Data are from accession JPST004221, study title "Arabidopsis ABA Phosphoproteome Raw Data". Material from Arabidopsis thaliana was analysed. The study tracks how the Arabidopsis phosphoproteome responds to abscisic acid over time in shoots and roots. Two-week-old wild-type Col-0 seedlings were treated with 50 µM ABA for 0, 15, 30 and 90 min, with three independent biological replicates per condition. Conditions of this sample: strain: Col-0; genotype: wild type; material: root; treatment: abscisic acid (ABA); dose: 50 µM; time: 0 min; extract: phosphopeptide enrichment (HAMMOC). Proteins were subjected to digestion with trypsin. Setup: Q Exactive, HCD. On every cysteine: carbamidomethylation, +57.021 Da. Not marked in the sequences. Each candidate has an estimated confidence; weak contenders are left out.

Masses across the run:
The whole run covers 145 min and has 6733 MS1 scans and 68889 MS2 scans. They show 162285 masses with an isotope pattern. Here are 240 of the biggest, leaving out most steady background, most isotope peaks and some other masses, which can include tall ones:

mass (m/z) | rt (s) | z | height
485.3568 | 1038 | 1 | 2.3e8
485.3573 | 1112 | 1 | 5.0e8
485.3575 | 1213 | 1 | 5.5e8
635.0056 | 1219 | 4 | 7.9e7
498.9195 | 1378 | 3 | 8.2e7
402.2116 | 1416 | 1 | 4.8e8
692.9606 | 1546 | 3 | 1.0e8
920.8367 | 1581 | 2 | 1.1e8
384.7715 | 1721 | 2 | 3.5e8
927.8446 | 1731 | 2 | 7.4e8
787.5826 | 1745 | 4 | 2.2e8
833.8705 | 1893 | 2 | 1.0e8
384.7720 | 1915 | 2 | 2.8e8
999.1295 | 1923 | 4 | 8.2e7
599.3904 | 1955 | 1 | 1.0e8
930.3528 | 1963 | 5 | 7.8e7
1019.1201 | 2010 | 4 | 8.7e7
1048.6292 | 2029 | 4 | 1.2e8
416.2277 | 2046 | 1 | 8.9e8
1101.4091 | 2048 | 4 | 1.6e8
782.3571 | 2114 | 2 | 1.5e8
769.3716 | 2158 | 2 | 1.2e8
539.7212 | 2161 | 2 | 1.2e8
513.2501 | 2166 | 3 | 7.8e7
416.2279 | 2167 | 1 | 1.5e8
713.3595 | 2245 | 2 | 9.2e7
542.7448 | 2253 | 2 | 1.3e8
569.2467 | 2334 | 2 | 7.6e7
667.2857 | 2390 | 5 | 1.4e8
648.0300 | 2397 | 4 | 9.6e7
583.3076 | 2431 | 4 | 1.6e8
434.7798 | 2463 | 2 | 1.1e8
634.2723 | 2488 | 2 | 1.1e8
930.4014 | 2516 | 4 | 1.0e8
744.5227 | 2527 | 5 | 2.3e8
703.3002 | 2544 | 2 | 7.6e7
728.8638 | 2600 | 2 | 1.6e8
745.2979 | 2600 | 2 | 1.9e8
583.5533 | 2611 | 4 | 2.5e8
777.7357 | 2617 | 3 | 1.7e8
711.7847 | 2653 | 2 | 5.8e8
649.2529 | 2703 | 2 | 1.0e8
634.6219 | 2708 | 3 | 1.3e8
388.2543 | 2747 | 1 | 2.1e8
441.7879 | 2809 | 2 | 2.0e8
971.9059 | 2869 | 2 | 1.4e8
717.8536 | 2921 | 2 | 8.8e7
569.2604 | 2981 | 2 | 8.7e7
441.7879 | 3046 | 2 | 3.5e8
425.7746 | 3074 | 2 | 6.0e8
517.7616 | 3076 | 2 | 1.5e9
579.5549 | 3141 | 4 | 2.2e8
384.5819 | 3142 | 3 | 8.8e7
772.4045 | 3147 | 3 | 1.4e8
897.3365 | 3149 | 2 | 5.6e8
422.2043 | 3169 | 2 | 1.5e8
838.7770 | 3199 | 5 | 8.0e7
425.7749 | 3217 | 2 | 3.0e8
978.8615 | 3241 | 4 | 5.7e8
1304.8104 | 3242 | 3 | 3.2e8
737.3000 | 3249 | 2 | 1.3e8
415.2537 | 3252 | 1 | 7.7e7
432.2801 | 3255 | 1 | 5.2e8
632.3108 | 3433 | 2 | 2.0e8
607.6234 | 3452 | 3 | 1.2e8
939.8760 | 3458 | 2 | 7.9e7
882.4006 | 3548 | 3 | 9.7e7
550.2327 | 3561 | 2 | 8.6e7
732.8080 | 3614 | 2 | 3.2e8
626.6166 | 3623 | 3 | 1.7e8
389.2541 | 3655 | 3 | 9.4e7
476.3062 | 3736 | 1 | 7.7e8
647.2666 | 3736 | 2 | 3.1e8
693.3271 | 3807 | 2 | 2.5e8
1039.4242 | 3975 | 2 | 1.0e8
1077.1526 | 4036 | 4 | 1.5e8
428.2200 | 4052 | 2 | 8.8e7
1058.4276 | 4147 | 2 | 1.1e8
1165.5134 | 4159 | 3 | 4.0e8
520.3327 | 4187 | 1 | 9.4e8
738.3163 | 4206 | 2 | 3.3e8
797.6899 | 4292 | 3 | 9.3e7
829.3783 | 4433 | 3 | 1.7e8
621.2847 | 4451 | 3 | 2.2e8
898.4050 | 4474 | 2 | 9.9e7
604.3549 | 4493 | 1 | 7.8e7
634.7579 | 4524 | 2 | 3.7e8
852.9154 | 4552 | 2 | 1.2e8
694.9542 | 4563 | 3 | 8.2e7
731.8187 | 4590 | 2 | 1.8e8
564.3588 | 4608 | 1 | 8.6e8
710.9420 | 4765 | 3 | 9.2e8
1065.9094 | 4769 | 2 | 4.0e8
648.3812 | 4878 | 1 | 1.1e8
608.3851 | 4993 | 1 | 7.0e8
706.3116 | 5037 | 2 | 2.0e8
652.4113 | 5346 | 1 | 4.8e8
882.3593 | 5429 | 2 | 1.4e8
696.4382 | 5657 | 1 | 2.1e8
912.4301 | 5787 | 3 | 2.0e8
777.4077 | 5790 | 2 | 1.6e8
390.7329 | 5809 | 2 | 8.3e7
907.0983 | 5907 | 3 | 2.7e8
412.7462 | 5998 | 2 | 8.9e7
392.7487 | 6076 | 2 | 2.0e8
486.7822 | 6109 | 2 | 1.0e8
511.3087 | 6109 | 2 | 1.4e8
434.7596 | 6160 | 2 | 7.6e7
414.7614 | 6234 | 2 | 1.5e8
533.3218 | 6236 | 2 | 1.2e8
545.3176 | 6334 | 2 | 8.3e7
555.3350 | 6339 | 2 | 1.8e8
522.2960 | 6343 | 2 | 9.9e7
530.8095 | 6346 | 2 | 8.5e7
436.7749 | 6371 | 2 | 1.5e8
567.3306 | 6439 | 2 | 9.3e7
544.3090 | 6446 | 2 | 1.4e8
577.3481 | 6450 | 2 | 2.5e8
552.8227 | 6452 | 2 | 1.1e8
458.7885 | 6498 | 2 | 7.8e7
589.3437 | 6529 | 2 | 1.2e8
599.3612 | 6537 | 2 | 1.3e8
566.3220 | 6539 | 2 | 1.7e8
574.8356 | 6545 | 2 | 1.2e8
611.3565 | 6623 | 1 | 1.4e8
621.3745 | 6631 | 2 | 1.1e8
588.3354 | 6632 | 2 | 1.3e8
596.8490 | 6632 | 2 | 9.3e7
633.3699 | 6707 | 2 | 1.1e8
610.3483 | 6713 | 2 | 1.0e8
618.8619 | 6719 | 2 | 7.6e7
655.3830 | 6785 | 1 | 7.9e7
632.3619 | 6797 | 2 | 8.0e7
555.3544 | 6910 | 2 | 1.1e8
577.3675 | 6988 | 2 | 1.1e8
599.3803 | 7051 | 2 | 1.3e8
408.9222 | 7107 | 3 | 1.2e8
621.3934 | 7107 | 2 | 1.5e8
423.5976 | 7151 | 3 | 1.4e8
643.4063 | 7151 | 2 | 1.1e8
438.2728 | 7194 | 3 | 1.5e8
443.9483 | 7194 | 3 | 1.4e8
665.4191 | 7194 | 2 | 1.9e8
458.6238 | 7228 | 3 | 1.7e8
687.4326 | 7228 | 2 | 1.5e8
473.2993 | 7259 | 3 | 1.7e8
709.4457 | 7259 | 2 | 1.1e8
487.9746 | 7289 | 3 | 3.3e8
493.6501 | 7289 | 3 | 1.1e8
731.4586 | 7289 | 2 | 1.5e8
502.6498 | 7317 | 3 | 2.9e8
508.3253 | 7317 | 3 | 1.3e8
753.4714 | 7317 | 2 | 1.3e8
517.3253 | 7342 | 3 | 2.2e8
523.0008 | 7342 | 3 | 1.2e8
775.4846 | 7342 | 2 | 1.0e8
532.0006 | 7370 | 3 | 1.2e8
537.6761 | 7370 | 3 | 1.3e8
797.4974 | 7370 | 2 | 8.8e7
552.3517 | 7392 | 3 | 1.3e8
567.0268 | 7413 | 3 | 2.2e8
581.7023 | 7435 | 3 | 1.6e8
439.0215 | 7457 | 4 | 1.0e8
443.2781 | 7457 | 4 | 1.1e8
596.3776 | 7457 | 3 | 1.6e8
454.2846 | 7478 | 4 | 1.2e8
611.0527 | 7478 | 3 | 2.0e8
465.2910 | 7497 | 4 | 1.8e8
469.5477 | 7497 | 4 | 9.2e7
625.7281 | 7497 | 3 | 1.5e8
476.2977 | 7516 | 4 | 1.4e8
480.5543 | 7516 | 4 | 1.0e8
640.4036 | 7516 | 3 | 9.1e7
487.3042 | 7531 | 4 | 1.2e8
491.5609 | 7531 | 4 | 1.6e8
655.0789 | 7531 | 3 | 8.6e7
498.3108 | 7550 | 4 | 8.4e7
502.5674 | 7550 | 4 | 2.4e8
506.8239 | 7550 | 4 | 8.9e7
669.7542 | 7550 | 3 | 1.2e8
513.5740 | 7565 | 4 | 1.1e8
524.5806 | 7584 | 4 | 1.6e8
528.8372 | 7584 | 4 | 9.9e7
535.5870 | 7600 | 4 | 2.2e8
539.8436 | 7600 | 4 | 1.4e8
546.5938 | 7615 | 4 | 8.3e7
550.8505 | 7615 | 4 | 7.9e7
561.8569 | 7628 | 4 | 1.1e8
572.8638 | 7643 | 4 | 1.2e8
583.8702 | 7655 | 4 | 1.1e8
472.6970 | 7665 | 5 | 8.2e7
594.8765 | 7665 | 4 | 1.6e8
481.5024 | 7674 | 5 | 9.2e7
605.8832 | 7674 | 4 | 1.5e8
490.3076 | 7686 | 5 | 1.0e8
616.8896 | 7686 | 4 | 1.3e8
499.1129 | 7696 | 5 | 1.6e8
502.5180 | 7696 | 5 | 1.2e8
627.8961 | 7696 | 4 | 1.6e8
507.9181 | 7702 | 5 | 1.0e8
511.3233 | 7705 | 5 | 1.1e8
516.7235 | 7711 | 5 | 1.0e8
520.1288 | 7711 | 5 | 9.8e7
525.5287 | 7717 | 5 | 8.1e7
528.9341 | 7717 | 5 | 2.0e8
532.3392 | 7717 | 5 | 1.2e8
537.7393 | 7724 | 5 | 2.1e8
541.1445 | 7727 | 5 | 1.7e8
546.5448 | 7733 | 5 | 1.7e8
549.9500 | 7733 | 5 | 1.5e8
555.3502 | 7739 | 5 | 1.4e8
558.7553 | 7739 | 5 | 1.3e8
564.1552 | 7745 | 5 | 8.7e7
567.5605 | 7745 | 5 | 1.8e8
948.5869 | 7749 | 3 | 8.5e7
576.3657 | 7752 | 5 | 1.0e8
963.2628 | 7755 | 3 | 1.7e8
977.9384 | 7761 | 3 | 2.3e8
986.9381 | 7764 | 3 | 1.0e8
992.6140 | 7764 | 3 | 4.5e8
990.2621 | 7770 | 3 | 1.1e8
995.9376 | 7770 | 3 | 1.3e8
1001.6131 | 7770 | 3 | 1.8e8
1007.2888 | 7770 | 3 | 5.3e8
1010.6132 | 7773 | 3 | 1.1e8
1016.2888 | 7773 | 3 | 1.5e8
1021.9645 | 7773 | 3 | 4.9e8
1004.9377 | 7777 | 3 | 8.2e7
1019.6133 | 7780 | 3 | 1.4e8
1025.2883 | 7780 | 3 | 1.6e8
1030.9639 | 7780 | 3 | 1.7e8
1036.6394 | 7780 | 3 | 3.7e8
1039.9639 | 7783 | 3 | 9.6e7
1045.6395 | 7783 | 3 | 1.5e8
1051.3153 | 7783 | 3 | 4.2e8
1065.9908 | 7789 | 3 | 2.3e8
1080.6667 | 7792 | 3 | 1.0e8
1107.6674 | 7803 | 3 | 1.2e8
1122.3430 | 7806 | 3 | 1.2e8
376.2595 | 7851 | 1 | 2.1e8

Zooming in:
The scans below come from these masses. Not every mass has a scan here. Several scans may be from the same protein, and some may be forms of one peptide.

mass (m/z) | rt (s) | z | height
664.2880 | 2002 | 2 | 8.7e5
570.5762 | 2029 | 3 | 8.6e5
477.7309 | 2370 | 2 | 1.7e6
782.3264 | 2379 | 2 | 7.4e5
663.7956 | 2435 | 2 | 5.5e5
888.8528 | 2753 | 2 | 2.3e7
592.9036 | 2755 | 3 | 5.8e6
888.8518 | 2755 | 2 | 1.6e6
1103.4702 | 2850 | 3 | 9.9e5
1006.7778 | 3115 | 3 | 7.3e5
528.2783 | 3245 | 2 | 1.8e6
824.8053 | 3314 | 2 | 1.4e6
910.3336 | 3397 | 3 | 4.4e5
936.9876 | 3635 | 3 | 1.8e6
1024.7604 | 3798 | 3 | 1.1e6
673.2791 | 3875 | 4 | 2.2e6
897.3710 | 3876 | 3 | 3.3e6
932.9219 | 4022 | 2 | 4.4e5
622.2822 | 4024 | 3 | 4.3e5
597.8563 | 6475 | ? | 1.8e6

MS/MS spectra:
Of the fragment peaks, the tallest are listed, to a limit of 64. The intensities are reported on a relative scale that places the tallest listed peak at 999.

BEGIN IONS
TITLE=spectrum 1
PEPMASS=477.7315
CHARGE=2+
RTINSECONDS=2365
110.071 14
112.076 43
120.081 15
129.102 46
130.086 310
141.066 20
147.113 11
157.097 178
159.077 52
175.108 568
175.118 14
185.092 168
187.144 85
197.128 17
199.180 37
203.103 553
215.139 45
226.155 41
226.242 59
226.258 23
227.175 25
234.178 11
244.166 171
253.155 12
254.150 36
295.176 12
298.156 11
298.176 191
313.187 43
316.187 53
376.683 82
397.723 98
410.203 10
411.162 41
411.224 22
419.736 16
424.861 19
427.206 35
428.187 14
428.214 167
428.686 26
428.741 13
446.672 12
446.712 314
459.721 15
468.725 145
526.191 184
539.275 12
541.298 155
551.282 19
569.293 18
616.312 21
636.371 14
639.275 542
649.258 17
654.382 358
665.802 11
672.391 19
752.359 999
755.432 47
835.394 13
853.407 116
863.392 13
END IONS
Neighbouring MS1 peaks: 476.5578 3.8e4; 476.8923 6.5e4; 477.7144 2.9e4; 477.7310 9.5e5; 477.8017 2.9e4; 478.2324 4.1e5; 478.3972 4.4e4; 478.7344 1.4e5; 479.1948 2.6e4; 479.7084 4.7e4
First choice: TTLLDS(ph)PK - confident, 99%
Protein: Nodulin-like protein (At2g34350, O80784)
Labelled peaks: [(147.113, "y_1"), (244.166, "y_2"), (411.162, "y_3"), (526.191, "y_4"), (639.275, "y_5"), (752.359, "y_6"), (376.683, "y_6^2"), (853.407, "y_7"), (427.206, "y_7^2"), (203.103, "b_2"), (316.187, "b_3"), (129.102, "y_1-18"), (130.086, "y_1-17"), (226.155, "y_2-18"), (313.187, "y_3-98"), (428.214, "y_4-98"), (541.298, "y_5-98"), (654.382, "y_6-98"), (755.432, "y_7-98"), (835.394, "y_7-18"), (185.092, "b_2-18"), (298.176, "b_3-18"), (175.108, "a_2"), (428.741, "p-98^2"), (468.725, "p-18^2"), (187.144, "int. TL-28"), (197.128, "int. TL-18"), (199.180, "int. LL-28"), (215.139, "int. TL"), (227.175, "int. LL")]

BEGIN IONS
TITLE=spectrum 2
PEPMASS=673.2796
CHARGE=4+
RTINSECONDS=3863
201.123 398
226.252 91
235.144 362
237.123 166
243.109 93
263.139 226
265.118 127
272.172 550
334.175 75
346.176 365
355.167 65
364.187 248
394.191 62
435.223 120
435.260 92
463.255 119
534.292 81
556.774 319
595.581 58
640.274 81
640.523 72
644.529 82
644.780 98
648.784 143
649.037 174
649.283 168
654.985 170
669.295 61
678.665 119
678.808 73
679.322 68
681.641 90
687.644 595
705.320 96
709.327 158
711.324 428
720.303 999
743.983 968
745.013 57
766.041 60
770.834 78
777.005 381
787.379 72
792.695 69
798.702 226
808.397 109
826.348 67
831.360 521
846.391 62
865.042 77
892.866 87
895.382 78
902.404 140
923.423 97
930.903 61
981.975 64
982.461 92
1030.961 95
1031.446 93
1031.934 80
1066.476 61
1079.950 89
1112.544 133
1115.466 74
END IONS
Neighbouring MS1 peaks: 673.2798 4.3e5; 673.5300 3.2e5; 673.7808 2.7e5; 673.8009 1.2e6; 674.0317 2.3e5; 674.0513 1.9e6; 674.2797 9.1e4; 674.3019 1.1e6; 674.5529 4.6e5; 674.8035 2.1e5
First choice: NQSHLEVDES(ph)DDEPLDLM(ox)DQHK - probable, 90%
Protein: Nodulin-like protein (At2g34350, O80784)
Labelled peaks: [(787.379, "y_6"), (394.191, "y_6^2"), (902.404, "y_7"), (1112.544, "y_9"), (556.774, "y_9^2"), (678.808, "y_11^2"), (243.109, "b_2"), (709.327, "b_6"), (355.167, "b_6^2"), (808.397, "b_7"), (923.423, "b_8"), (770.834, "y_13-98^2"), (892.866, "y_15-98^2"), (648.784, "p-98^4"), (649.037, "p-98^4 iso1"), (649.283, "p-98^4 iso2")]

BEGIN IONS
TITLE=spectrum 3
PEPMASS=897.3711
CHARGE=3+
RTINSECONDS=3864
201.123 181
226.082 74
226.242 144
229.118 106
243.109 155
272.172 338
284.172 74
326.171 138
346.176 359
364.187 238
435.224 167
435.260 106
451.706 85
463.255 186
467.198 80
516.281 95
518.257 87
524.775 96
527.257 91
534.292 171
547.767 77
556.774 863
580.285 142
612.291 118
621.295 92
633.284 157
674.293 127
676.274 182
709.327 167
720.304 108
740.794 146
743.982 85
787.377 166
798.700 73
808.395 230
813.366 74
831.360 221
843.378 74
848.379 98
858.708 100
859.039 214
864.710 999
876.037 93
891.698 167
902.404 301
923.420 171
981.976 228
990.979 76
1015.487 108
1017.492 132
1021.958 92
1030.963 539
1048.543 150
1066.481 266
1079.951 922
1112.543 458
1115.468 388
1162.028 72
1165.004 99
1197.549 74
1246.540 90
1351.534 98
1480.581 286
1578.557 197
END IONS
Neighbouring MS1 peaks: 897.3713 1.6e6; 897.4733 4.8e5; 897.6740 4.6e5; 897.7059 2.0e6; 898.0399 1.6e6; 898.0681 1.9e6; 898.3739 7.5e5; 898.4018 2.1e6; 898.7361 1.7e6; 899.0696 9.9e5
Same neutral mass as scan 2, at another charge and at about the same time. The peaks in common include scan 2's b_2, b_6, b_7, b_8, y_6, y_7, y_9 and y_9^2.
First choice: NQSHLEVDES(ph)DDEPLDLM(ox)DQHK - confident, 99%
Protein: Nodulin-like protein (At2g34350, O80784)
Labelled peaks: [(284.172, "y_2"), (527.257, "y_4"), (674.293, "y_5"), (787.377, "y_6"), (902.404, "y_7"), (451.706, "y_7^2"), (1015.487, "y_8"), (1112.543, "y_9"), (556.774, "y_9^2"), (621.295, "y_10^2"), (243.109, "b_2"), (467.198, "b_4"), (580.285, "b_5"), (709.327, "b_6"), (808.395, "b_7"), (923.420, "b_8"), (1578.557, "b_13"), (1048.543, "y_9-64"), (524.775, "y_9-64^2"), (547.767, "y_9-18^2"), (612.291, "y_10-18^2"), (226.082, "b_2-17"), (1351.534, "b_12-98"), (676.274, "b_12-98^2"), (1480.581, "b_13-98"), (740.794, "b_13-98^2"), (864.710, "p-98^3"), (876.037, "p-64^3"), (891.698, "p-17^3"), (201.123, "int. EV-28"), (229.118, "int. EV"), (326.171, "int. PLD")]

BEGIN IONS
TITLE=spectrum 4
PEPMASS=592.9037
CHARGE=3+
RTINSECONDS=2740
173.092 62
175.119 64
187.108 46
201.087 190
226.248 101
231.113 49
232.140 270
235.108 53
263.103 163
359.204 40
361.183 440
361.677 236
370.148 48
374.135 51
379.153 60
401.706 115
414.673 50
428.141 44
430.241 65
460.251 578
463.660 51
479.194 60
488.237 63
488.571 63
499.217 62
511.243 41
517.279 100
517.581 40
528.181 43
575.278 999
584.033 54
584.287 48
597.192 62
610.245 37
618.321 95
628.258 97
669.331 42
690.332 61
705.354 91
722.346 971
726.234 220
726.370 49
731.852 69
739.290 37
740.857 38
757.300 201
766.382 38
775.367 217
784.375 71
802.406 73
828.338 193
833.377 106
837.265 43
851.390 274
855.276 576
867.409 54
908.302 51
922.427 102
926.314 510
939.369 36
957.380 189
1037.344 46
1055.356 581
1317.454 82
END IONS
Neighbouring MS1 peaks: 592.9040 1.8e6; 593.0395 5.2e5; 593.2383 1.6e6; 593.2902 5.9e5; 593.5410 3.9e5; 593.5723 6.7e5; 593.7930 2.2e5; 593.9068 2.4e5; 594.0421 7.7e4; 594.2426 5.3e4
First choice: KADS(ph)DEEAEFDVEGR - confident, 99%
Protein: Nodulin-like protein (At2g34350, O80784)
Labelled peaks: [(175.119, "y_1"), (232.140, "y_2"), (361.183, "y_3"), (460.251, "y_4"), (575.278, "y_5"), (722.346, "y_6"), (361.677, "y_6^2"), (851.390, "y_7"), (922.427, "y_8"), (597.192, "b_5"), (726.234, "b_6"), (855.276, "b_7"), (428.141, "b_7^2"), (926.314, "b_8"), (463.660, "b_8^2"), (1055.356, "b_9"), (528.181, "b_9^2"), (1317.454, "b_11"), (833.377, "y_7-18"), (499.217, "b_5-98"), (628.258, "b_6-98"), (757.300, "b_7-98"), (837.265, "b_7-18"), (379.153, "b_7-98^2"), (828.338, "b_8-98"), (908.302, "b_8-18"), (414.673, "b_8-98^2"), (957.380, "b_9-98"), (1037.344, "b_9-18"), (479.194, "b_9-98^2"), (610.245, "b_11-98^2"), (173.092, "int. EA-28"), (201.087, "int. EA"), (235.108, "int. FD-28"), (263.103, "int. FD")]

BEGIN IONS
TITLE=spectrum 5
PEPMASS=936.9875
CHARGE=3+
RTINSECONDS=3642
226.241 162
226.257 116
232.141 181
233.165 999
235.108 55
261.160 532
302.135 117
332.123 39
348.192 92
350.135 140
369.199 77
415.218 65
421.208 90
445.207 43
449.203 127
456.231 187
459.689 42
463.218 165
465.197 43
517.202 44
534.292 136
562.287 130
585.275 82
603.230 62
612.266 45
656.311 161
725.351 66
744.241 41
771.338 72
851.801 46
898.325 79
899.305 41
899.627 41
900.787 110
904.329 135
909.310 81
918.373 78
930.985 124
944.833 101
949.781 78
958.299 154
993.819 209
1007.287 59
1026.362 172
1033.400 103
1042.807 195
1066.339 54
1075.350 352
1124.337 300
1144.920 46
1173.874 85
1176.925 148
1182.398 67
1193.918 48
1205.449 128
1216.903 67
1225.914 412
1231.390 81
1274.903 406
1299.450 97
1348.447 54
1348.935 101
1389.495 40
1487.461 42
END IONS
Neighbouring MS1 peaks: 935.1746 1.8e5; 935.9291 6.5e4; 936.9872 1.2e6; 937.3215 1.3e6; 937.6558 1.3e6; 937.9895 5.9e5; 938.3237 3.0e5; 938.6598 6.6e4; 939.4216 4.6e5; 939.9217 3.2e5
First choice: IFSDVYADS(ph)EDS(ph)DGDDM(ox)DAESHGR - confident, 99%
Protein: Nodulin-like protein (At2g34350, O80784)
Labelled peaks: [(232.141, "y_2"), (369.199, "y_3"), (456.231, "y_4"), (585.275, "y_5"), (656.311, "y_6"), (771.338, "y_7"), (918.373, "y_8"), (459.689, "y_8^2"), (1033.400, "y_9"), (517.202, "y_9^2"), (1205.449, "y_11"), (603.230, "y_11^2"), (744.241, "y_13^2"), (949.781, "y_16^2"), (1007.287, "y_17^2"), (1042.807, "y_18^2"), (1124.337, "y_19^2"), (1173.874, "y_20^2"), (1231.390, "y_21^2"), (1274.903, "y_22^2"), (1348.447, "y_23^2"), (261.160, "b_2"), (348.192, "b_3"), (463.218, "b_4"), (562.287, "b_5"), (725.351, "b_6"), (1389.495, "y_13-98"), (900.787, "y_16-98^2"), (958.299, "y_17-98^2"), (993.819, "y_18-98^2"), (1075.350, "y_19-98^2"), (1182.398, "y_21-98^2"), (1225.914, "y_22-98^2"), (1299.450, "y_23-98^2"), (445.207, "b_4-18"), (233.165, "a_2"), (534.292, "a_5"), (904.329, "p-98^3"), (930.985, "p-18^3"), (235.108, "int. FS"), (302.135, "int. SDV"), (332.123, "int. FSD-18"), (350.135, "int. FSD"), (449.203, "int. FSDV"), (465.197, "int. SDVY")]

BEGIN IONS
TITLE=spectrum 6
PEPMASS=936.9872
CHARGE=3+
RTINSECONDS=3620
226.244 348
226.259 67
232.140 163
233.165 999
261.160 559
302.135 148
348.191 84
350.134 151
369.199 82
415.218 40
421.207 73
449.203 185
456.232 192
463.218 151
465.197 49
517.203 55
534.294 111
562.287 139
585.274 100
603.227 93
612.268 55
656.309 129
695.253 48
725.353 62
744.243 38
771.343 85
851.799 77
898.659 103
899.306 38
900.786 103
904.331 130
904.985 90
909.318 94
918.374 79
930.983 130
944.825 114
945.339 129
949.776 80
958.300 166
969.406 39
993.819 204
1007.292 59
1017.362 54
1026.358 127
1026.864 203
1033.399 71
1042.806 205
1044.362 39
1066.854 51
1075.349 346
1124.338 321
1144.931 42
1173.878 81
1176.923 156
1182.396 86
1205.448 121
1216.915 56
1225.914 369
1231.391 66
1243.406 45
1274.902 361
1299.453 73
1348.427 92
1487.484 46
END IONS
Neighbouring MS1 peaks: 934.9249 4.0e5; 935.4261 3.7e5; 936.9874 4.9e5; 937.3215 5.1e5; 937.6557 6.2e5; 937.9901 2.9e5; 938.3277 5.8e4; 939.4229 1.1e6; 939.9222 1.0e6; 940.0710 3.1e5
Same precursor as scan 5 and at about the same time. Recurring here: that scan's y_16^2, y_17^2, y_18^2, y_19^2, y_20^2, y_21^2, y_22^2 and y_23^2.
First choice: IFSDVYADS(ph)EDS(ph)DGDDM(ox)DAESHGR - confident, 99%
Protein: Nodulin-like protein (At2g34350, O80784)
Labelled peaks: [(232.140, "y_2"), (369.199, "y_3"), (456.232, "y_4"), (585.274, "y_5"), (656.309, "y_6"), (771.343, "y_7"), (918.374, "y_8"), (1033.399, "y_9"), (517.203, "y_9^2"), (1205.448, "y_11"), (603.227, "y_11^2"), (1487.484, "y_13"), (744.243, "y_13^2"), (949.776, "y_16^2"), (1007.292, "y_17^2"), (1042.806, "y_18^2"), (1124.338, "y_19^2"), (1173.878, "y_20^2"), (1231.391, "y_21^2"), (1274.902, "y_22^2"), (1348.427, "y_23^2"), (261.160, "b_2"), (348.191, "b_3"), (463.218, "b_4"), (562.287, "b_5"), (725.353, "b_6"), (969.406, "y_9-64"), (695.253, "y_13-98^2"), (900.786, "y_16-98^2"), (958.300, "y_17-98^2"), (993.819, "y_18-98^2"), (1075.349, "y_19-98^2"), (1182.396, "y_21-98^2"), (1225.914, "y_22-98^2"), (1299.453, "y_23-98^2"), (233.165, "a_2"), (534.294, "a_5"), (904.331, "p-98^3"), (930.983, "p-18^3"), (302.135, "int. SDV"), (350.134, "int. FSD"), (449.203, "int. FSDV"), (465.197, "int. SDVY")]

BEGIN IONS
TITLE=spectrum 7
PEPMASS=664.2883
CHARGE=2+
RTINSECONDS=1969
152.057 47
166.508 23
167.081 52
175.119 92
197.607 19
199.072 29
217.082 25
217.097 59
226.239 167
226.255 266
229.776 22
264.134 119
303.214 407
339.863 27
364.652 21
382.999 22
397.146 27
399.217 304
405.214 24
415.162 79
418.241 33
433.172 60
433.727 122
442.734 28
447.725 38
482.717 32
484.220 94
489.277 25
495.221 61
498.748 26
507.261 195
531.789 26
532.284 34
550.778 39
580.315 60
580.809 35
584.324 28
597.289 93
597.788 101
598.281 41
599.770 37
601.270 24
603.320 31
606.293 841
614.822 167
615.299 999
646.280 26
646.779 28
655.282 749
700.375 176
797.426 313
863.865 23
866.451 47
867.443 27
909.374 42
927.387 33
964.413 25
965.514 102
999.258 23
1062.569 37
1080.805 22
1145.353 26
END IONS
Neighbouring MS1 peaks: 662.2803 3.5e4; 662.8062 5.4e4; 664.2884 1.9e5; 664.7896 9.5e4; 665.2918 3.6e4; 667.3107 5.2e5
First choice: ESFS(ph)PPNADKR - confident, 99%
Protein: RING-type domain-containing protein (AXX17_At3g29050, A0A178VJF6)
Labelled peaks: [(175.119, "y_1"), (303.214, "y_2"), (418.241, "y_3"), (489.277, "y_4"), (603.320, "y_5"), (700.375, "y_6"), (797.426, "y_7"), (399.217, "y_7^2"), (482.717, "y_8^2"), (599.770, "y_10^2"), (217.082, "b_2"), (866.451, "y_8-98"), (433.727, "y_8-98^2"), (507.261, "y_9-98^2"), (550.778, "y_10-98^2"), (199.072, "b_2-18"), (433.172, "b_4-98"), (927.387, "b_9-98"), (615.299, "p-98^2"), (655.282, "p-18^2"), (495.221, "int. PPNAD")]

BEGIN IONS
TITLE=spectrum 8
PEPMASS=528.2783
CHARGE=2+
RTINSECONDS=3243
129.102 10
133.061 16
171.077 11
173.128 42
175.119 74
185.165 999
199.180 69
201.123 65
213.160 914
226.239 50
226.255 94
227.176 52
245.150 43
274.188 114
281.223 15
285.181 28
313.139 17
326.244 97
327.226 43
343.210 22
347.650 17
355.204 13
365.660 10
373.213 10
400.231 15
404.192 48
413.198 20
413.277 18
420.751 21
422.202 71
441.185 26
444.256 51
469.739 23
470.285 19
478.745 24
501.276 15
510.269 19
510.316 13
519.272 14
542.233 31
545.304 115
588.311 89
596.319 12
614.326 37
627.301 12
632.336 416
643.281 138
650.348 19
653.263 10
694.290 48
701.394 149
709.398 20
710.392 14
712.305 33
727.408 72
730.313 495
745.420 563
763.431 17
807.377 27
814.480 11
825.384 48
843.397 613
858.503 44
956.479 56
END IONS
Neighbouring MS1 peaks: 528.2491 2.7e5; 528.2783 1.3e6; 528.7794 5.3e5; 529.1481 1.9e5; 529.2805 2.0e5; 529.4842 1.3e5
First choice: VLLSTTS(ph)VR - confident, 98%
Protein: RING-type domain-containing protein (AXX17_At3g29050, A0A178VJF6)
Labelled peaks: [(175.119, "y_1"), (274.188, "y_2"), (441.185, "y_3"), (542.233, "y_4"), (643.281, "y_5"), (730.313, "y_6"), (365.660, "y_6^2"), (843.397, "y_7"), (422.202, "y_7^2"), (956.479, "y_8"), (478.745, "y_8^2"), (213.160, "b_2"), (326.244, "b_3"), (413.277, "b_4"), (343.210, "y_3-98"), (444.256, "y_4-98"), (545.304, "y_5-98"), (313.139, "y_5-18^2"), (632.336, "y_6-98"), (712.305, "y_6-18"), (745.420, "y_7-98"), (825.384, "y_7-18"), (373.213, "y_7-98^2"), (413.198, "y_7-18^2"), (858.503, "y_8-98"), (469.739, "y_8-18^2"), (185.165, "a_2"), (519.272, "p-18^2"), (173.128, "int. LS-28"), (199.180, "int. LL-28"), (201.123, "int. LS"), (227.176, "int. LL")]

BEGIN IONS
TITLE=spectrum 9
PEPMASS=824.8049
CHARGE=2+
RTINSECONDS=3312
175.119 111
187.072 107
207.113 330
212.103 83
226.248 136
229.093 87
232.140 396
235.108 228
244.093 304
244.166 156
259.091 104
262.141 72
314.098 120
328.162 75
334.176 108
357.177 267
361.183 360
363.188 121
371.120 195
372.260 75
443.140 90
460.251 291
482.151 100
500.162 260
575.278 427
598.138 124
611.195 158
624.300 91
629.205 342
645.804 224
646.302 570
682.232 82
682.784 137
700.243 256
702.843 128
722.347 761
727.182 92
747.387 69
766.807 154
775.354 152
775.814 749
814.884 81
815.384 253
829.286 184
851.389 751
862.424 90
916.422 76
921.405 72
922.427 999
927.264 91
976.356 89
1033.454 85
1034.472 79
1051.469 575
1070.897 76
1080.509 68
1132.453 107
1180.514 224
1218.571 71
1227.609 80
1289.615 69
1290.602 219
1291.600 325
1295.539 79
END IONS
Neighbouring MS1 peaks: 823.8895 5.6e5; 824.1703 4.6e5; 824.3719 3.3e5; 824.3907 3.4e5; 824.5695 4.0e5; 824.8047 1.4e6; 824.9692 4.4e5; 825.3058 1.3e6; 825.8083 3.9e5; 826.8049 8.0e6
Relative to scan 4, this peptide measures about 128.09 Da lighter. The peaks in common include that scan's y_1, y_2, y_3, y_4, y_5, y_6, y_7 and y_8. Moved by the same mass: that scan's b_6 to 598.138 (b_5 here), b_7 to 727.182 (b_6 here), b_9 to 927.264 (b_8 here).
First choice: ADS(ph)DEEAEFDVEGR - confident, 99%
Protein: Nodulin-like protein (At2g34350, O80784)
Labelled peaks: [(175.119, "y_1"), (232.140, "y_2"), (361.183, "y_3"), (460.251, "y_4"), (575.278, "y_5"), (722.347, "y_6"), (851.389, "y_7"), (922.427, "y_8"), (1051.469, "y_9"), (1180.514, "y_10"), (1295.539, "y_11"), (187.072, "b_2"), (598.138, "b_5"), (727.182, "b_6"), (927.264, "b_8"), (1033.454, "y_9-18"), (682.784, "y_12-98^2"), (371.120, "b_4-98"), (500.162, "b_5-98"), (629.205, "b_6-98"), (700.243, "b_7-98"), (829.286, "b_8-98"), (976.356, "b_9-98"), (775.814, "p-98^2"), (259.091, "int. EE")]
Likely also present: QDLPNAM(ox)NAAEITDK, charge 2, m/z 823.89; its peaks: b_2 244.093, y_2 262.141, b_3 357.177, y_3 363.188, y_7 747.387, y_12 1290.602

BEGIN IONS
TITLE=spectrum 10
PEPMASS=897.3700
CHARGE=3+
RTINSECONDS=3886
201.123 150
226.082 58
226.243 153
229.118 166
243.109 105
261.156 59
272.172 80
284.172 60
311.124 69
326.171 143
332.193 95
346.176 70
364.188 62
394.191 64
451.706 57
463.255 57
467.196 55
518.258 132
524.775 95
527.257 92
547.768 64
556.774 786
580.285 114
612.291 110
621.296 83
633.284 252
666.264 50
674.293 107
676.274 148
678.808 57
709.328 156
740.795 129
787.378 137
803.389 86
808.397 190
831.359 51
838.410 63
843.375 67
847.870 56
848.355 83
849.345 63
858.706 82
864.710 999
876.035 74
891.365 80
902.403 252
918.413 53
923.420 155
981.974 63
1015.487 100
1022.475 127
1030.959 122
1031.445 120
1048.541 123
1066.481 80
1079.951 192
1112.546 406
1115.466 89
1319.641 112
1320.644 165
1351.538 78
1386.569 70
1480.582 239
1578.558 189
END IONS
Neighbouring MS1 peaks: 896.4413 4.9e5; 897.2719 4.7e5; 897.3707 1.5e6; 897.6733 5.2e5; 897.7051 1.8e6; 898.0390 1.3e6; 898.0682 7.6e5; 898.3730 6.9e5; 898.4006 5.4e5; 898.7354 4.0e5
The same neutral mass as scan 2, in a different charge state and at about the same time. The peaks in common include scan 2's b_7, b_8, y_6, y_6^2, y_7, y_9, y_9^2 and y_11^2.
First choice: NQSHLEVDES(ph)DDEPLDLM(ox)DQHK - confident, 99%
Protein: Nodulin-like protein (At2g34350, O80784)
Labelled peaks: [(284.172, "y_2"), (527.257, "y_4"), (674.293, "y_5"), (787.378, "y_6"), (394.191, "y_6^2"), (902.403, "y_7"), (451.706, "y_7^2"), (1015.487, "y_8"), (1112.546, "y_9"), (556.774, "y_9^2"), (621.296, "y_10^2"), (678.808, "y_11^2"), (243.109, "b_2"), (467.196, "b_4"), (580.285, "b_5"), (709.328, "b_6"), (808.397, "b_7"), (923.420, "b_8"), (1578.558, "b_13"), (838.410, "y_7-64"), (1048.541, "y_9-64"), (524.775, "y_9-64^2"), (547.768, "y_9-18^2"), (612.291, "y_10-18^2"), (226.082, "b_2-17"), (1351.538, "b_12-98"), (676.274, "b_12-98^2"), (1480.582, "b_13-98"), (740.795, "b_13-98^2"), (864.710, "p-98^3"), (876.035, "p-64^3"), (891.365, "p-18^3"), (201.123, "int. EV-28"), (229.118, "int. EV"), (326.171, "int. PLD")]

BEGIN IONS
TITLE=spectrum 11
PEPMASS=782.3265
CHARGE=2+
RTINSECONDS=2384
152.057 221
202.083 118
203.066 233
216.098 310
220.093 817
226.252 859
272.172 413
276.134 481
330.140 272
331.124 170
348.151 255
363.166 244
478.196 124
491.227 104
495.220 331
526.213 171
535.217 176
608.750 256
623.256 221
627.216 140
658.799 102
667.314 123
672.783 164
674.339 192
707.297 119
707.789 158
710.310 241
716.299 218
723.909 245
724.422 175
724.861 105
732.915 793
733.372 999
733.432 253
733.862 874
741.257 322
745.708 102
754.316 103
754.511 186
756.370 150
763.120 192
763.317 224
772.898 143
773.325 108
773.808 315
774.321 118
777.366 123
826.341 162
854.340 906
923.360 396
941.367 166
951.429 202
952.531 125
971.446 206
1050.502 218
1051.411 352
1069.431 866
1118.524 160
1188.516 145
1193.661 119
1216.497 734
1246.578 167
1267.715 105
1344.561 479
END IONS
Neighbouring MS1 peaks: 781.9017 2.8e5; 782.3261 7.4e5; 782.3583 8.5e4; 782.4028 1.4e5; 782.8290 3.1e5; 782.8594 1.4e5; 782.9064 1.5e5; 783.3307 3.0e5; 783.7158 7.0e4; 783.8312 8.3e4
First choice: SRS(ph)SENLSQFQSN - possible, 40%; or SRSS(ph)ENLSQFQSN - possible, 40%; or S(ph)RSSENLSQFQSN - unlikely, 20%
Protein: Uncharacterized protein (AXX17_At5g51580, A0A178ULU6)
Labelled peaks (best match): [(220.093, "y_2"), (348.151, "y_3"), (495.220, "y_4"), (710.310, "y_6"), (627.216, "b_5"), (741.257, "b_6"), (854.340, "b_7"), (941.367, "b_8"), (1069.431, "b_9"), (535.217, "b_9^2"), (1216.497, "b_10"), (608.750, "b_10^2"), (1344.561, "b_11"), (672.783, "b_11^2"), (716.299, "b_12^2"), (202.083, "y_2-18"), (203.066, "y_2-17"), (330.140, "y_3-18"), (331.124, "y_3-17"), (478.196, "y_4-17"), (756.370, "b_7-98"), (923.360, "b_8-18"), (971.446, "b_9-98"), (1051.411, "b_9-18"), (526.213, "b_9-18^2"), (1118.524, "b_10-98"), (1246.578, "b_11-98"), (667.314, "b_12-98^2"), (707.297, "b_12-18^2"), (707.789, "b_12-17^2"), (826.341, "a_7"), (773.325, "p-18^2"), (773.808, "p-17^2"), (216.098, "int. SQ"), (276.134, "int. QF"), (363.166, "int. SQF"), (491.227, "int. SQFQ")]

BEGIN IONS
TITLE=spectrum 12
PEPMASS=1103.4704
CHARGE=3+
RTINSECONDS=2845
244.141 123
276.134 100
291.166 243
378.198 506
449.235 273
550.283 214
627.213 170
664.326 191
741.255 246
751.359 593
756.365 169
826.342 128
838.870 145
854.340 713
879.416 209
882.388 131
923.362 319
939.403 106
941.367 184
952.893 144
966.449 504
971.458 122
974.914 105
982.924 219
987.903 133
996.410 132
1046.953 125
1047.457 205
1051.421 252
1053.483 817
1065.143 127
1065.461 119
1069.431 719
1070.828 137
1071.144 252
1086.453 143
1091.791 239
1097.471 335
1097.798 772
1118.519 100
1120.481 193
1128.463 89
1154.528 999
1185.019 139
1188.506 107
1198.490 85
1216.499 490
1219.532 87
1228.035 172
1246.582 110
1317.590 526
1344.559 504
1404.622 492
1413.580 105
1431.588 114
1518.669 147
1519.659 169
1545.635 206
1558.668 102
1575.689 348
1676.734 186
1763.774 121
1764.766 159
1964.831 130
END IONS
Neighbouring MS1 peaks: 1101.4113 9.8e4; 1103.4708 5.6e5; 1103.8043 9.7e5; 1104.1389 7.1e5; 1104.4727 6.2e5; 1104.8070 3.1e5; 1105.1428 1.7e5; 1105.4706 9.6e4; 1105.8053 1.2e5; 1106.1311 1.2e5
First choice: SRS(ph)SENLSQFQSNSTGNSYTSSQSNTASGSK - possible, 60%; or SRSS(ph)ENLSQFQSNSTGNSYTSSQSNTASGSK - unlikely, 35%
Protein: Uncharacterized protein (AXX17_At5g51580, A0A178ULU6)
Labelled peaks (best match): [(291.166, "y_3"), (378.198, "y_4"), (449.235, "y_5"), (550.283, "y_6"), (664.326, "y_7"), (751.359, "y_8"), (879.416, "y_9"), (966.449, "y_10"), (1053.483, "y_11"), (1154.528, "y_12"), (1317.590, "y_13"), (1404.622, "y_14"), (1518.669, "y_15"), (1575.689, "y_16"), (1676.734, "y_17"), (838.870, "y_17^2"), (1763.774, "y_18"), (882.388, "y_18^2"), (939.403, "y_19^2"), (1964.831, "y_20"), (982.924, "y_20^2"), (1046.953, "y_21^2"), (1120.481, "y_22^2"), (1228.035, "y_24^2"), (244.141, "b_2"), (627.213, "b_5"), (741.255, "b_6"), (854.340, "b_7"), (941.367, "b_8"), (1069.431, "b_9"), (1216.499, "b_10"), (1344.559, "b_11"), (1431.588, "b_12"), (1545.635, "b_13"), (952.893, "b_17^2"), (996.410, "b_18^2"), (1128.463, "b_20^2"), (1558.668, "y_16-17"), (756.365, "b_7-98"), (923.362, "b_8-18"), (971.458, "b_9-98"), (1051.421, "b_9-18"), (1118.519, "b_10-98"), (1198.490, "b_10-18"), (1246.582, "b_11-98"), (1413.580, "b_12-18"), (987.903, "b_18-17^2"), (826.342, "a_7"), (1188.506, "a_10"), (1097.471, "p-18^3"), (1097.798, "p-17^3"), (276.134, "int. QF"), (1047.457, "y_21^2 iso1"), (1764.766, "y_18 iso1")]

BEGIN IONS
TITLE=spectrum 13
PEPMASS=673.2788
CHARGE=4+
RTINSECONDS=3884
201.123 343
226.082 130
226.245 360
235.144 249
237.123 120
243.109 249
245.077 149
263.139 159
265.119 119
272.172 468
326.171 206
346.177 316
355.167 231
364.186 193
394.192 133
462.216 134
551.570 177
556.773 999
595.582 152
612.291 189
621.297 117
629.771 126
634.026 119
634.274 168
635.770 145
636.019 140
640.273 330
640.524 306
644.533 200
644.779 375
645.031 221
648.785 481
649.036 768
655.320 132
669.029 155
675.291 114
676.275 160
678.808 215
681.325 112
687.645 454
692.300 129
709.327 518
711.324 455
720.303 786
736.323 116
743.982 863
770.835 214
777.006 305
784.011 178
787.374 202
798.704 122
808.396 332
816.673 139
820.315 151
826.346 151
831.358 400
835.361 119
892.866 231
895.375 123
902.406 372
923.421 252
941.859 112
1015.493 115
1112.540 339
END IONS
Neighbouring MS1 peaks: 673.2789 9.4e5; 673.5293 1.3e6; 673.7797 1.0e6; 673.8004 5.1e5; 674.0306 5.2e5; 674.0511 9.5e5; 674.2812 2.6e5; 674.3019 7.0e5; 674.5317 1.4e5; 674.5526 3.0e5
The same neutral mass as scan 10, at another charge and at about the same time. Shared peaks include scan 10's y_6, y_6^2, y_7, y_8, y_9, y_9^2, y_10^2 and y_11^2.
First choice: NQSHLEVDES(ph)DDEPLDLM(ox)DQHK - confident, 99%
Protein: Nodulin-like protein (At2g34350, O80784)
Labelled peaks: [(787.374, "y_6"), (394.192, "y_6^2"), (902.406, "y_7"), (1015.493, "y_8"), (1112.540, "y_9"), (556.773, "y_9^2"), (621.297, "y_10^2"), (678.808, "y_11^2"), (736.323, "y_12^2"), (941.859, "y_15^2"), (816.673, "y_20^3"), (243.109, "b_2"), (709.327, "b_6"), (355.167, "b_6^2"), (808.396, "b_7"), (923.421, "b_8"), (462.216, "b_8^2"), (612.291, "y_10-18^2"), (770.835, "y_13-98^2"), (835.361, "y_14-98^2"), (892.866, "y_15-98^2"), (226.082, "b_2-17"), (692.300, "b_6-17"), (676.275, "b_12-98^2"), (648.785, "p-98^4"), (669.029, "p-17^4"), (326.171, "int. PLD"), (649.036, "p-98^4 iso1")]

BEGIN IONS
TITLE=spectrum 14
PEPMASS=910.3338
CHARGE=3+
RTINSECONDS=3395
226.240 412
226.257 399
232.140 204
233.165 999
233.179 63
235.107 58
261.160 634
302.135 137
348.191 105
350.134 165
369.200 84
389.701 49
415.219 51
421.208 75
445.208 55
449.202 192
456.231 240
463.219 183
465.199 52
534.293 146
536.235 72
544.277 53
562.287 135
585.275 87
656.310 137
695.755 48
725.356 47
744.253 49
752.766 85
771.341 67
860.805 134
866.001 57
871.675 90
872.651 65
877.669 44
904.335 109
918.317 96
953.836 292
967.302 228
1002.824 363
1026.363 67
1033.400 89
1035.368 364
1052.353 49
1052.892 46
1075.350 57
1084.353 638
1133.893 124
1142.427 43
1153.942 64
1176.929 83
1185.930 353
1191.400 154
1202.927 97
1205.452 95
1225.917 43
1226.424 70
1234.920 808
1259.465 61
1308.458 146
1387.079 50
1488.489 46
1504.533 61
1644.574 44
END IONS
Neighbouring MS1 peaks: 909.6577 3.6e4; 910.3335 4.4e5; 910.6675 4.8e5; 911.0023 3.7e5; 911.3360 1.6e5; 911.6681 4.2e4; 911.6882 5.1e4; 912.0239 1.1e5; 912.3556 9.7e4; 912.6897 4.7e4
Against scan 6, this peptide measures about 79.96 Da lighter. The peaks in common include scan 6's y_2, y_3, y_4, y_5, y_6, y_7, y_9 and y_11. Moved by the same mass, divided by the ion's charge: that scan's y_17^2 to 967.302, y_18^2 to 1002.824, y_19^2 to 1084.353, y_20^2 to 1133.893, y_21^2 to 1191.400.
First choice: IFSDVYADSEDS(ph)DGDDM(ox)DAESHGR - confident, 98%
Protein: Nodulin-like protein (At2g34350, O80784)
Labelled peaks: [(232.140, "y_2"), (369.200, "y_3"), (456.231, "y_4"), (585.275, "y_5"), (656.310, "y_6"), (771.341, "y_7"), (1033.400, "y_9"), (1205.452, "y_11"), (967.302, "y_17^2"), (1002.824, "y_18^2"), (1084.353, "y_19^2"), (1133.893, "y_20^2"), (1191.400, "y_21^2"), (1234.920, "y_22^2"), (1308.458, "y_23^2"), (261.160, "b_2"), (348.191, "b_3"), (463.219, "b_4"), (562.287, "b_5"), (725.356, "b_6"), (1504.533, "y_14-98"), (752.766, "y_14-98^2"), (860.805, "y_16-98^2"), (918.317, "y_17-98^2"), (953.836, "y_18-98^2"), (1035.368, "y_19-98^2"), (1052.353, "y_19-64^2"), (1075.350, "y_19-18^2"), (1142.427, "y_21-98^2"), (1185.930, "y_22-98^2"), (1202.927, "y_22-64^2"), (1225.917, "y_22-18^2"), (1259.465, "y_23-98^2"), (445.208, "b_4-18"), (544.277, "b_5-18"), (233.165, "a_2"), (534.293, "a_5"), (877.669, "p-98^3"), (904.335, "p-18^3"), (235.107, "int. FS"), (302.135, "int. SDV"), (350.134, "int. FSD"), (449.202, "int. FSDV"), (465.199, "int. SDVY"), (1226.424, "y_22-18^2 iso1")]

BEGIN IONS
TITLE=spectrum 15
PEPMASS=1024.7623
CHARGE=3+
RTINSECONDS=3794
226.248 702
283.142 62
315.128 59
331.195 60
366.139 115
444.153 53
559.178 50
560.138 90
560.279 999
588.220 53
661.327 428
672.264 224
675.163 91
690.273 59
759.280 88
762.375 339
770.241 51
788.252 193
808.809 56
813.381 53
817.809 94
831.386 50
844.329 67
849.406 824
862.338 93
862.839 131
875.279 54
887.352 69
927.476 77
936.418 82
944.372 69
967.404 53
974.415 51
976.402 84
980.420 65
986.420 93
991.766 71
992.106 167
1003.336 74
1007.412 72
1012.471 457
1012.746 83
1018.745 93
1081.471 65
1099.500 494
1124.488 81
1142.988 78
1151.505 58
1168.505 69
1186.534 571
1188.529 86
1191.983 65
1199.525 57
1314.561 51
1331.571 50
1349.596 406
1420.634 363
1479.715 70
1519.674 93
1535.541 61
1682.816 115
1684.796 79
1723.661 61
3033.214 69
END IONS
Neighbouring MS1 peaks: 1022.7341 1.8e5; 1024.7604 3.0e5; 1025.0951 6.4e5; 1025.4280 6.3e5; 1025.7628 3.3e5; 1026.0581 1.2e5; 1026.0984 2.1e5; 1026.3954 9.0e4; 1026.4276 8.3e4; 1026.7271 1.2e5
First choice: SSS(ph)AM(ox)DLSQTTSSSSVAYSSYSTTPNSSR - possible, 40%; or SS(ph)SAM(ox)DLSQTTSSSSVAYSSYSTTPNSSR - possible, 40%; or S(ph)SSAM(ox)DLSQTTSSSSVAYSSYSTTPNSSR - unlikely, 15%
Protein: Uncharacterized protein (AXX17_At5g51580, A0A178ULU6)
Labelled peaks (best match): [(560.279, "y_5"), (661.327, "y_6"), (762.375, "y_7"), (849.406, "y_8"), (1012.471, "y_9"), (1099.500, "y_10"), (1186.534, "y_11"), (1349.596, "y_12"), (1420.634, "y_13"), (560.138, "b_5"), (675.163, "b_6"), (788.252, "b_7"), (875.279, "b_8"), (1003.336, "b_9"), (1723.661, "b_17"), (831.386, "y_8-18"), (1331.571, "y_12-18"), (315.128, "b_4-98"), (690.273, "b_7-98"), (770.241, "b_7-18"), (1535.541, "b_15-18"), (992.106, "p-98^3"), (1018.745, "p-18^3")]

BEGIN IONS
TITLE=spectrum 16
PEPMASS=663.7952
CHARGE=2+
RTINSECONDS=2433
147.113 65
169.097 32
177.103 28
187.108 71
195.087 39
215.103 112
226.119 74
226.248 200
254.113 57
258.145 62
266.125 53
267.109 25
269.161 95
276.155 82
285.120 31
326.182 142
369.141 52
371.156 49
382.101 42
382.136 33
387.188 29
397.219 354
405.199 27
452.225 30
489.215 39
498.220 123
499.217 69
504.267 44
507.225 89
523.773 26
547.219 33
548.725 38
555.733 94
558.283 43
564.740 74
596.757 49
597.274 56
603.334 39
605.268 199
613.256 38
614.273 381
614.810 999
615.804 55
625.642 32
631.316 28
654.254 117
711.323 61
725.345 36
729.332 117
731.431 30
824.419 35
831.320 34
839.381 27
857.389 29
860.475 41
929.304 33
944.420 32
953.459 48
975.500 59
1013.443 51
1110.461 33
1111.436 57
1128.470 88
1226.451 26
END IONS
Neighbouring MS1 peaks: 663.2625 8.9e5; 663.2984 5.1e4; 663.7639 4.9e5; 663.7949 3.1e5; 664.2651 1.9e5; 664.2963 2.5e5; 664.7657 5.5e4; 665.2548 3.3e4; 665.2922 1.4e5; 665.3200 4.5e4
First choice: (ac)-AS(ph)ADEKVVEEK - confident, 99%
Protein: Desiccation-related protein At2g46140 (At2g46140, O82355)
Labelled peaks: [(147.113, "y_1"), (276.155, "y_2"), (405.199, "y_3"), (504.267, "y_4"), (603.334, "y_5"), (731.431, "y_6"), (860.475, "y_7"), (975.500, "y_8"), (523.773, "y_9^2"), (258.145, "y_2-18"), (387.188, "y_3-18"), (558.283, "y_10-98^2"), (254.113, "b_3-98"), (369.141, "b_4-98"), (725.345, "b_7-98"), (824.419, "b_8-98"), (953.459, "b_9-98"), (614.810, "p-98^2")]

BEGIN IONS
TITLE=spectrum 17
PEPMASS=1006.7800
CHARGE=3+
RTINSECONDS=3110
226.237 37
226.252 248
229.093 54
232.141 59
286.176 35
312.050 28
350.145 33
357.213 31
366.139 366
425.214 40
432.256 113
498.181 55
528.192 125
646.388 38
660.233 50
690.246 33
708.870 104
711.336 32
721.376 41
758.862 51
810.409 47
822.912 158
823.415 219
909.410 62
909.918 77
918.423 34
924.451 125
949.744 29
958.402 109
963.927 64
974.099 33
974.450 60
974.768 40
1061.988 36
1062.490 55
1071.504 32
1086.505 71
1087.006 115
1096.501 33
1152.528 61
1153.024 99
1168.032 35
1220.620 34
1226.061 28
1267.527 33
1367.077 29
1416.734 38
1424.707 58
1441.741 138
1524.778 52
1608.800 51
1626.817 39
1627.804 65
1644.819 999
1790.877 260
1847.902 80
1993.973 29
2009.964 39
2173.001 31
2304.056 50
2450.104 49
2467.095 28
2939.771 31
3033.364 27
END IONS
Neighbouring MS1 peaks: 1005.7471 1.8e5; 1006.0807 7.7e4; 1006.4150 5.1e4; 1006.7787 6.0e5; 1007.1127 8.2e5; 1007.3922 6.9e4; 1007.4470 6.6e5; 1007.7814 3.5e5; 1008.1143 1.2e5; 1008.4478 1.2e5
First choice: TAIAQDES(ph)PVSGM(ox)DVDNTADKNSSSNLR - probable, 90%
Protein: Nodulin-like protein (At2g34350, O80784)
Labelled peaks: [(711.336, "y_13^2"), (963.927, "y_18^2"), (1061.988, "y_20^2"), (1267.527, "y_23^2"), (1367.077, "y_25^2"), (286.176, "b_3"), (357.213, "b_4"), (1096.501, "y_21-98^2"), (1062.490, "y_20^2 iso1")]

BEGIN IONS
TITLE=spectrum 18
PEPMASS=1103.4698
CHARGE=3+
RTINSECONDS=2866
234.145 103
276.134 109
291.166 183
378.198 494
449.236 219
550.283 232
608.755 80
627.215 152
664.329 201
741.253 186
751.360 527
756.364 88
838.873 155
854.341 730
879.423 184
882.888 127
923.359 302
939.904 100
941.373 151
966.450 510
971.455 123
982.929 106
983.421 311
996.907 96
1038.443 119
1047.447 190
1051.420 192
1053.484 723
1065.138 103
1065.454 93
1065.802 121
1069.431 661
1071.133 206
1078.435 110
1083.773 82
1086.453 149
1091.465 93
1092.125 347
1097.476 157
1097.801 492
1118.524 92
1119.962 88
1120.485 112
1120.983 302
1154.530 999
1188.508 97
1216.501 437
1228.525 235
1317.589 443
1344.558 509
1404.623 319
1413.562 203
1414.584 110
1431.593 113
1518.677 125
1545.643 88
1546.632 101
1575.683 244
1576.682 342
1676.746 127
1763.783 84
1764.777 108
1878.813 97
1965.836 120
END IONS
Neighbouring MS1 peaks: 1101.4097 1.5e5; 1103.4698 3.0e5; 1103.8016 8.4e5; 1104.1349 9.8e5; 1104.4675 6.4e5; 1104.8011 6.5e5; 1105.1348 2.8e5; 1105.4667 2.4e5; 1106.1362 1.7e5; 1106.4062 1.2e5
First choice: SRS(ph)SENLSQFQSNSTGNSYTSSQSNTASGSK - possible, 55%; or SRSS(ph)ENLSQFQSNSTGNSYTSSQSNTASGSK - possible, 40%
Protein: Uncharacterized protein (AXX17_At5g51580, A0A178ULU6)
Labelled peaks (best match): [(234.145, "y_2"), (291.166, "y_3"), (378.198, "y_4"), (449.236, "y_5"), (550.283, "y_6"), (664.329, "y_7"), (751.360, "y_8"), (879.423, "y_9"), (966.450, "y_10"), (1053.484, "y_11"), (1154.530, "y_12"), (1317.589, "y_13"), (1404.623, "y_14"), (1518.677, "y_15"), (1575.683, "y_16"), (1676.746, "y_17"), (838.873, "y_17^2"), (1763.783, "y_18"), (982.929, "y_20^2"), (1120.485, "y_22^2"), (627.215, "b_5"), (741.253, "b_6"), (854.341, "b_7"), (941.373, "b_8"), (1069.431, "b_9"), (1216.501, "b_10"), (608.755, "b_10^2"), (1344.558, "b_11"), (1431.593, "b_12"), (1545.643, "b_13"), (1038.443, "y_21-17^2"), (756.364, "b_7-98"), (923.359, "b_8-18"), (971.455, "b_9-98"), (1051.420, "b_9-18"), (1118.524, "b_10-98"), (1119.962, "b_20-17^2"), (1188.508, "a_10"), (1097.476, "p-18^3"), (1097.801, "p-17^3"), (276.134, "int. QF"), (1576.682, "y_16 iso1"), (1764.777, "y_18 iso1")]

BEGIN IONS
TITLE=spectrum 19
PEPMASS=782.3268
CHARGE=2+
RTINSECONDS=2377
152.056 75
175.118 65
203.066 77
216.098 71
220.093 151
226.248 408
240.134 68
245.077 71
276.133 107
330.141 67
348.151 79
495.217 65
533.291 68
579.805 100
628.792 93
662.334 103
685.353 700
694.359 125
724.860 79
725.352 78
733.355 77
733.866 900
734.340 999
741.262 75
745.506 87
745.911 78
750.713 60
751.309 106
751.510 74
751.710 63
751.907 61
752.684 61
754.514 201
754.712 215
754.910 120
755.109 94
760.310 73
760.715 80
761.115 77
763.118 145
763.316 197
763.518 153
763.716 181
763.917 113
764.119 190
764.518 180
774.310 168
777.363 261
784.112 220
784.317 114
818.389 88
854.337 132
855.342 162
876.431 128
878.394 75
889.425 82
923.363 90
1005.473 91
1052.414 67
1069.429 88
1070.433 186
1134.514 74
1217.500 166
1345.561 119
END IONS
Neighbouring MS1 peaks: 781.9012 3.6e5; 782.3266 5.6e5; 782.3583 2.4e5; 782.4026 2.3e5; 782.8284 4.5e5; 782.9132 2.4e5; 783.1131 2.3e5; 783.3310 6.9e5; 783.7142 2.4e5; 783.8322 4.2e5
First choice: SRSS(ph)ENLSQFQSN - unlikely, 30%; or S(ph)RSSENLSQFQSN - unlikely, 25%; or SRS(ph)SENLSQFQSN - unlikely, 25%
Protein: Uncharacterized protein (AXX17_At5g51580, A0A178ULU6), if the peptide is right
Labelled peaks (best match): [(220.093, "y_2"), (348.151, "y_3"), (495.217, "y_4"), (741.262, "b_6"), (854.337, "b_7"), (1069.429, "b_9"), (203.066, "y_2-17"), (330.141, "y_3-18"), (923.363, "b_8-18")]

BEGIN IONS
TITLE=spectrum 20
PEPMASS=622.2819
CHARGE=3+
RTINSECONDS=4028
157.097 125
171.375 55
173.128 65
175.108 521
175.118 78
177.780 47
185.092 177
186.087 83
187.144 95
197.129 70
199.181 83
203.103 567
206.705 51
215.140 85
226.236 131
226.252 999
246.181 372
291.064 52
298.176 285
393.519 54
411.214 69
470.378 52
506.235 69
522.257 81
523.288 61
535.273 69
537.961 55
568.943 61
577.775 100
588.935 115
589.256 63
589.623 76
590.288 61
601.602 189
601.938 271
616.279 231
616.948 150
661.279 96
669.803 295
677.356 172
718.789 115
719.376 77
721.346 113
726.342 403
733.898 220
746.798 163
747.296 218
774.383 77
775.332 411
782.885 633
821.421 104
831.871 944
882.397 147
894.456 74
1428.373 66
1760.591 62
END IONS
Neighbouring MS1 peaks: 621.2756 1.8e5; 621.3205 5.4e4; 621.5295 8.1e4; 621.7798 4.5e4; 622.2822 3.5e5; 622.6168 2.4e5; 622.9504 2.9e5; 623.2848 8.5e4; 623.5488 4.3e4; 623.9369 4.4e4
Against scan 1, the neutral mass is about 910.38 Da heavier. Recurring here: scan 1's b_2. Shifted by that mass, divided by the ion's charge: scan 1's y_6^2 to 831.871 (y_14^2 here), y_7^2 to 882.397 (y_15^2 here).
First choice: TTLLDS(ph)PKLNS(ph)SSDVK - probable, 95%
Protein: Nodulin-like protein (At2g34350, O80784)
Labelled peaks: [(246.181, "y_2"), (535.273, "y_5"), (577.775, "y_10^2"), (661.279, "y_11^2"), (718.789, "y_12^2"), (775.332, "y_13^2"), (831.871, "y_14^2"), (882.397, "y_15^2"), (203.103, "b_2"), (669.803, "y_12-98^2"), (726.342, "y_13-98^2"), (782.885, "y_14-98^2"), (185.092, "b_2-18"), (298.176, "b_3-18"), (175.108, "a_2"), (589.623, "p-98^3"), (616.279, "p-18^3"), (187.144, "int. TL-28"), (197.129, "int. TL-18"), (215.140, "int. TL"), (506.235, "int. S(ph)PKL")]

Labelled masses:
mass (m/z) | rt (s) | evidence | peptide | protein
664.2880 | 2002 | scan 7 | ESFS(ph)PPNADKR | RING-type domain-containing protein (A0A178VJF6)
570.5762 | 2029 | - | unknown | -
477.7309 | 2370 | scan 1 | TTLLDS(ph)PK | Nodulin-like protein (O80784)
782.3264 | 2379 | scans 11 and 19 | SRS(ph)SENLSQFQSN (site uncertain) | Uncharacterized protein (A0A178ULU6)
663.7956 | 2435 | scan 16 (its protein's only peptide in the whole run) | (ac)-AS(ph)ADEKVVEEK | At2g46140 (rests on one peptide)
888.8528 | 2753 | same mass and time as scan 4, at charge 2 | KADS(ph)DEEAEFDVEGR | Nodulin-like protein (O80784)
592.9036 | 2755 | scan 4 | KADS(ph)DEEAEFDVEGR | Nodulin-like protein (O80784)
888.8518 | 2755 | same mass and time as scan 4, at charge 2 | KADS(ph)DEEAEFDVEGR | Nodulin-like protein (O80784)
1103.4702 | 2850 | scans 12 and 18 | SRS(ph)SENLSQFQSNSTGNSYTSSQSNTASGSK (site uncertain) | Uncharacterized protein (A0A178ULU6)
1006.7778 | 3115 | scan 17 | TAIAQDES(ph)PVSGM(ox)DVDNTADKNSSSNLR | Nodulin-like protein (O80784)
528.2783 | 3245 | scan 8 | VLLSTTS(ph)VR | RING-type domain-containing protein (A0A178VJF6)
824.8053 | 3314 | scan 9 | ADS(ph)DEEAEFDVEGR | Nodulin-like protein (O80784)
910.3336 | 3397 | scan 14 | IFSDVYADSEDS(ph)DGDDM(ox)DAESHGR | Nodulin-like protein (O80784)
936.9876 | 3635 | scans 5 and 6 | IFSDVYADS(ph)EDS(ph)DGDDM(ox)DAESHGR | Nodulin-like protein (O80784)
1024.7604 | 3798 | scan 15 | SSS(ph)AM(ox)DLSQTTSSSSVAYSSYSTTPNSSR (site uncertain) | Uncharacterized protein (A0A178ULU6)
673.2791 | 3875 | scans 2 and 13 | NQSHLEVDES(ph)DDEPLDLM(ox)DQHK | Nodulin-like protein (O80784)
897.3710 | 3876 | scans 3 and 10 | NQSHLEVDES(ph)DDEPLDLM(ox)DQHK | Nodulin-like protein (O80784)
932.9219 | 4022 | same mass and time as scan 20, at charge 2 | TTLLDS(ph)PKLNS(ph)SSDVK | Nodulin-like protein (O80784)
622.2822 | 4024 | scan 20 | TTLLDS(ph)PKLNS(ph)SSDVK | Nodulin-like protein (O80784)
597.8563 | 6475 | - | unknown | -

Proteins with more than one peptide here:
- Scans 1, 2, 3, 4, 5, 6, 9, 10, 13, 14, 17 and 20: 7 peptides of Nodulin-like protein (At2g34350, O80784). These scans cover residues 284-299, 1764-1791, 2069-2092, 2113-2134 and 2148-2162 of its 2301 residues.
- Scans 7 and 8: 2 peptides of RING-type domain-containing protein (AXX17_At3g29050, A0A178VJF6). These scans cover residues 97-107 and 762-770 of its 772 residues.
- Scans 11, 12, 15 and 18: 3 peptides of Uncharacterized protein (AXX17_At5g51580, A0A178ULU6). These scans cover residues 728-756 and 763-793 of its 803 residues. Scan 19 may belong here too.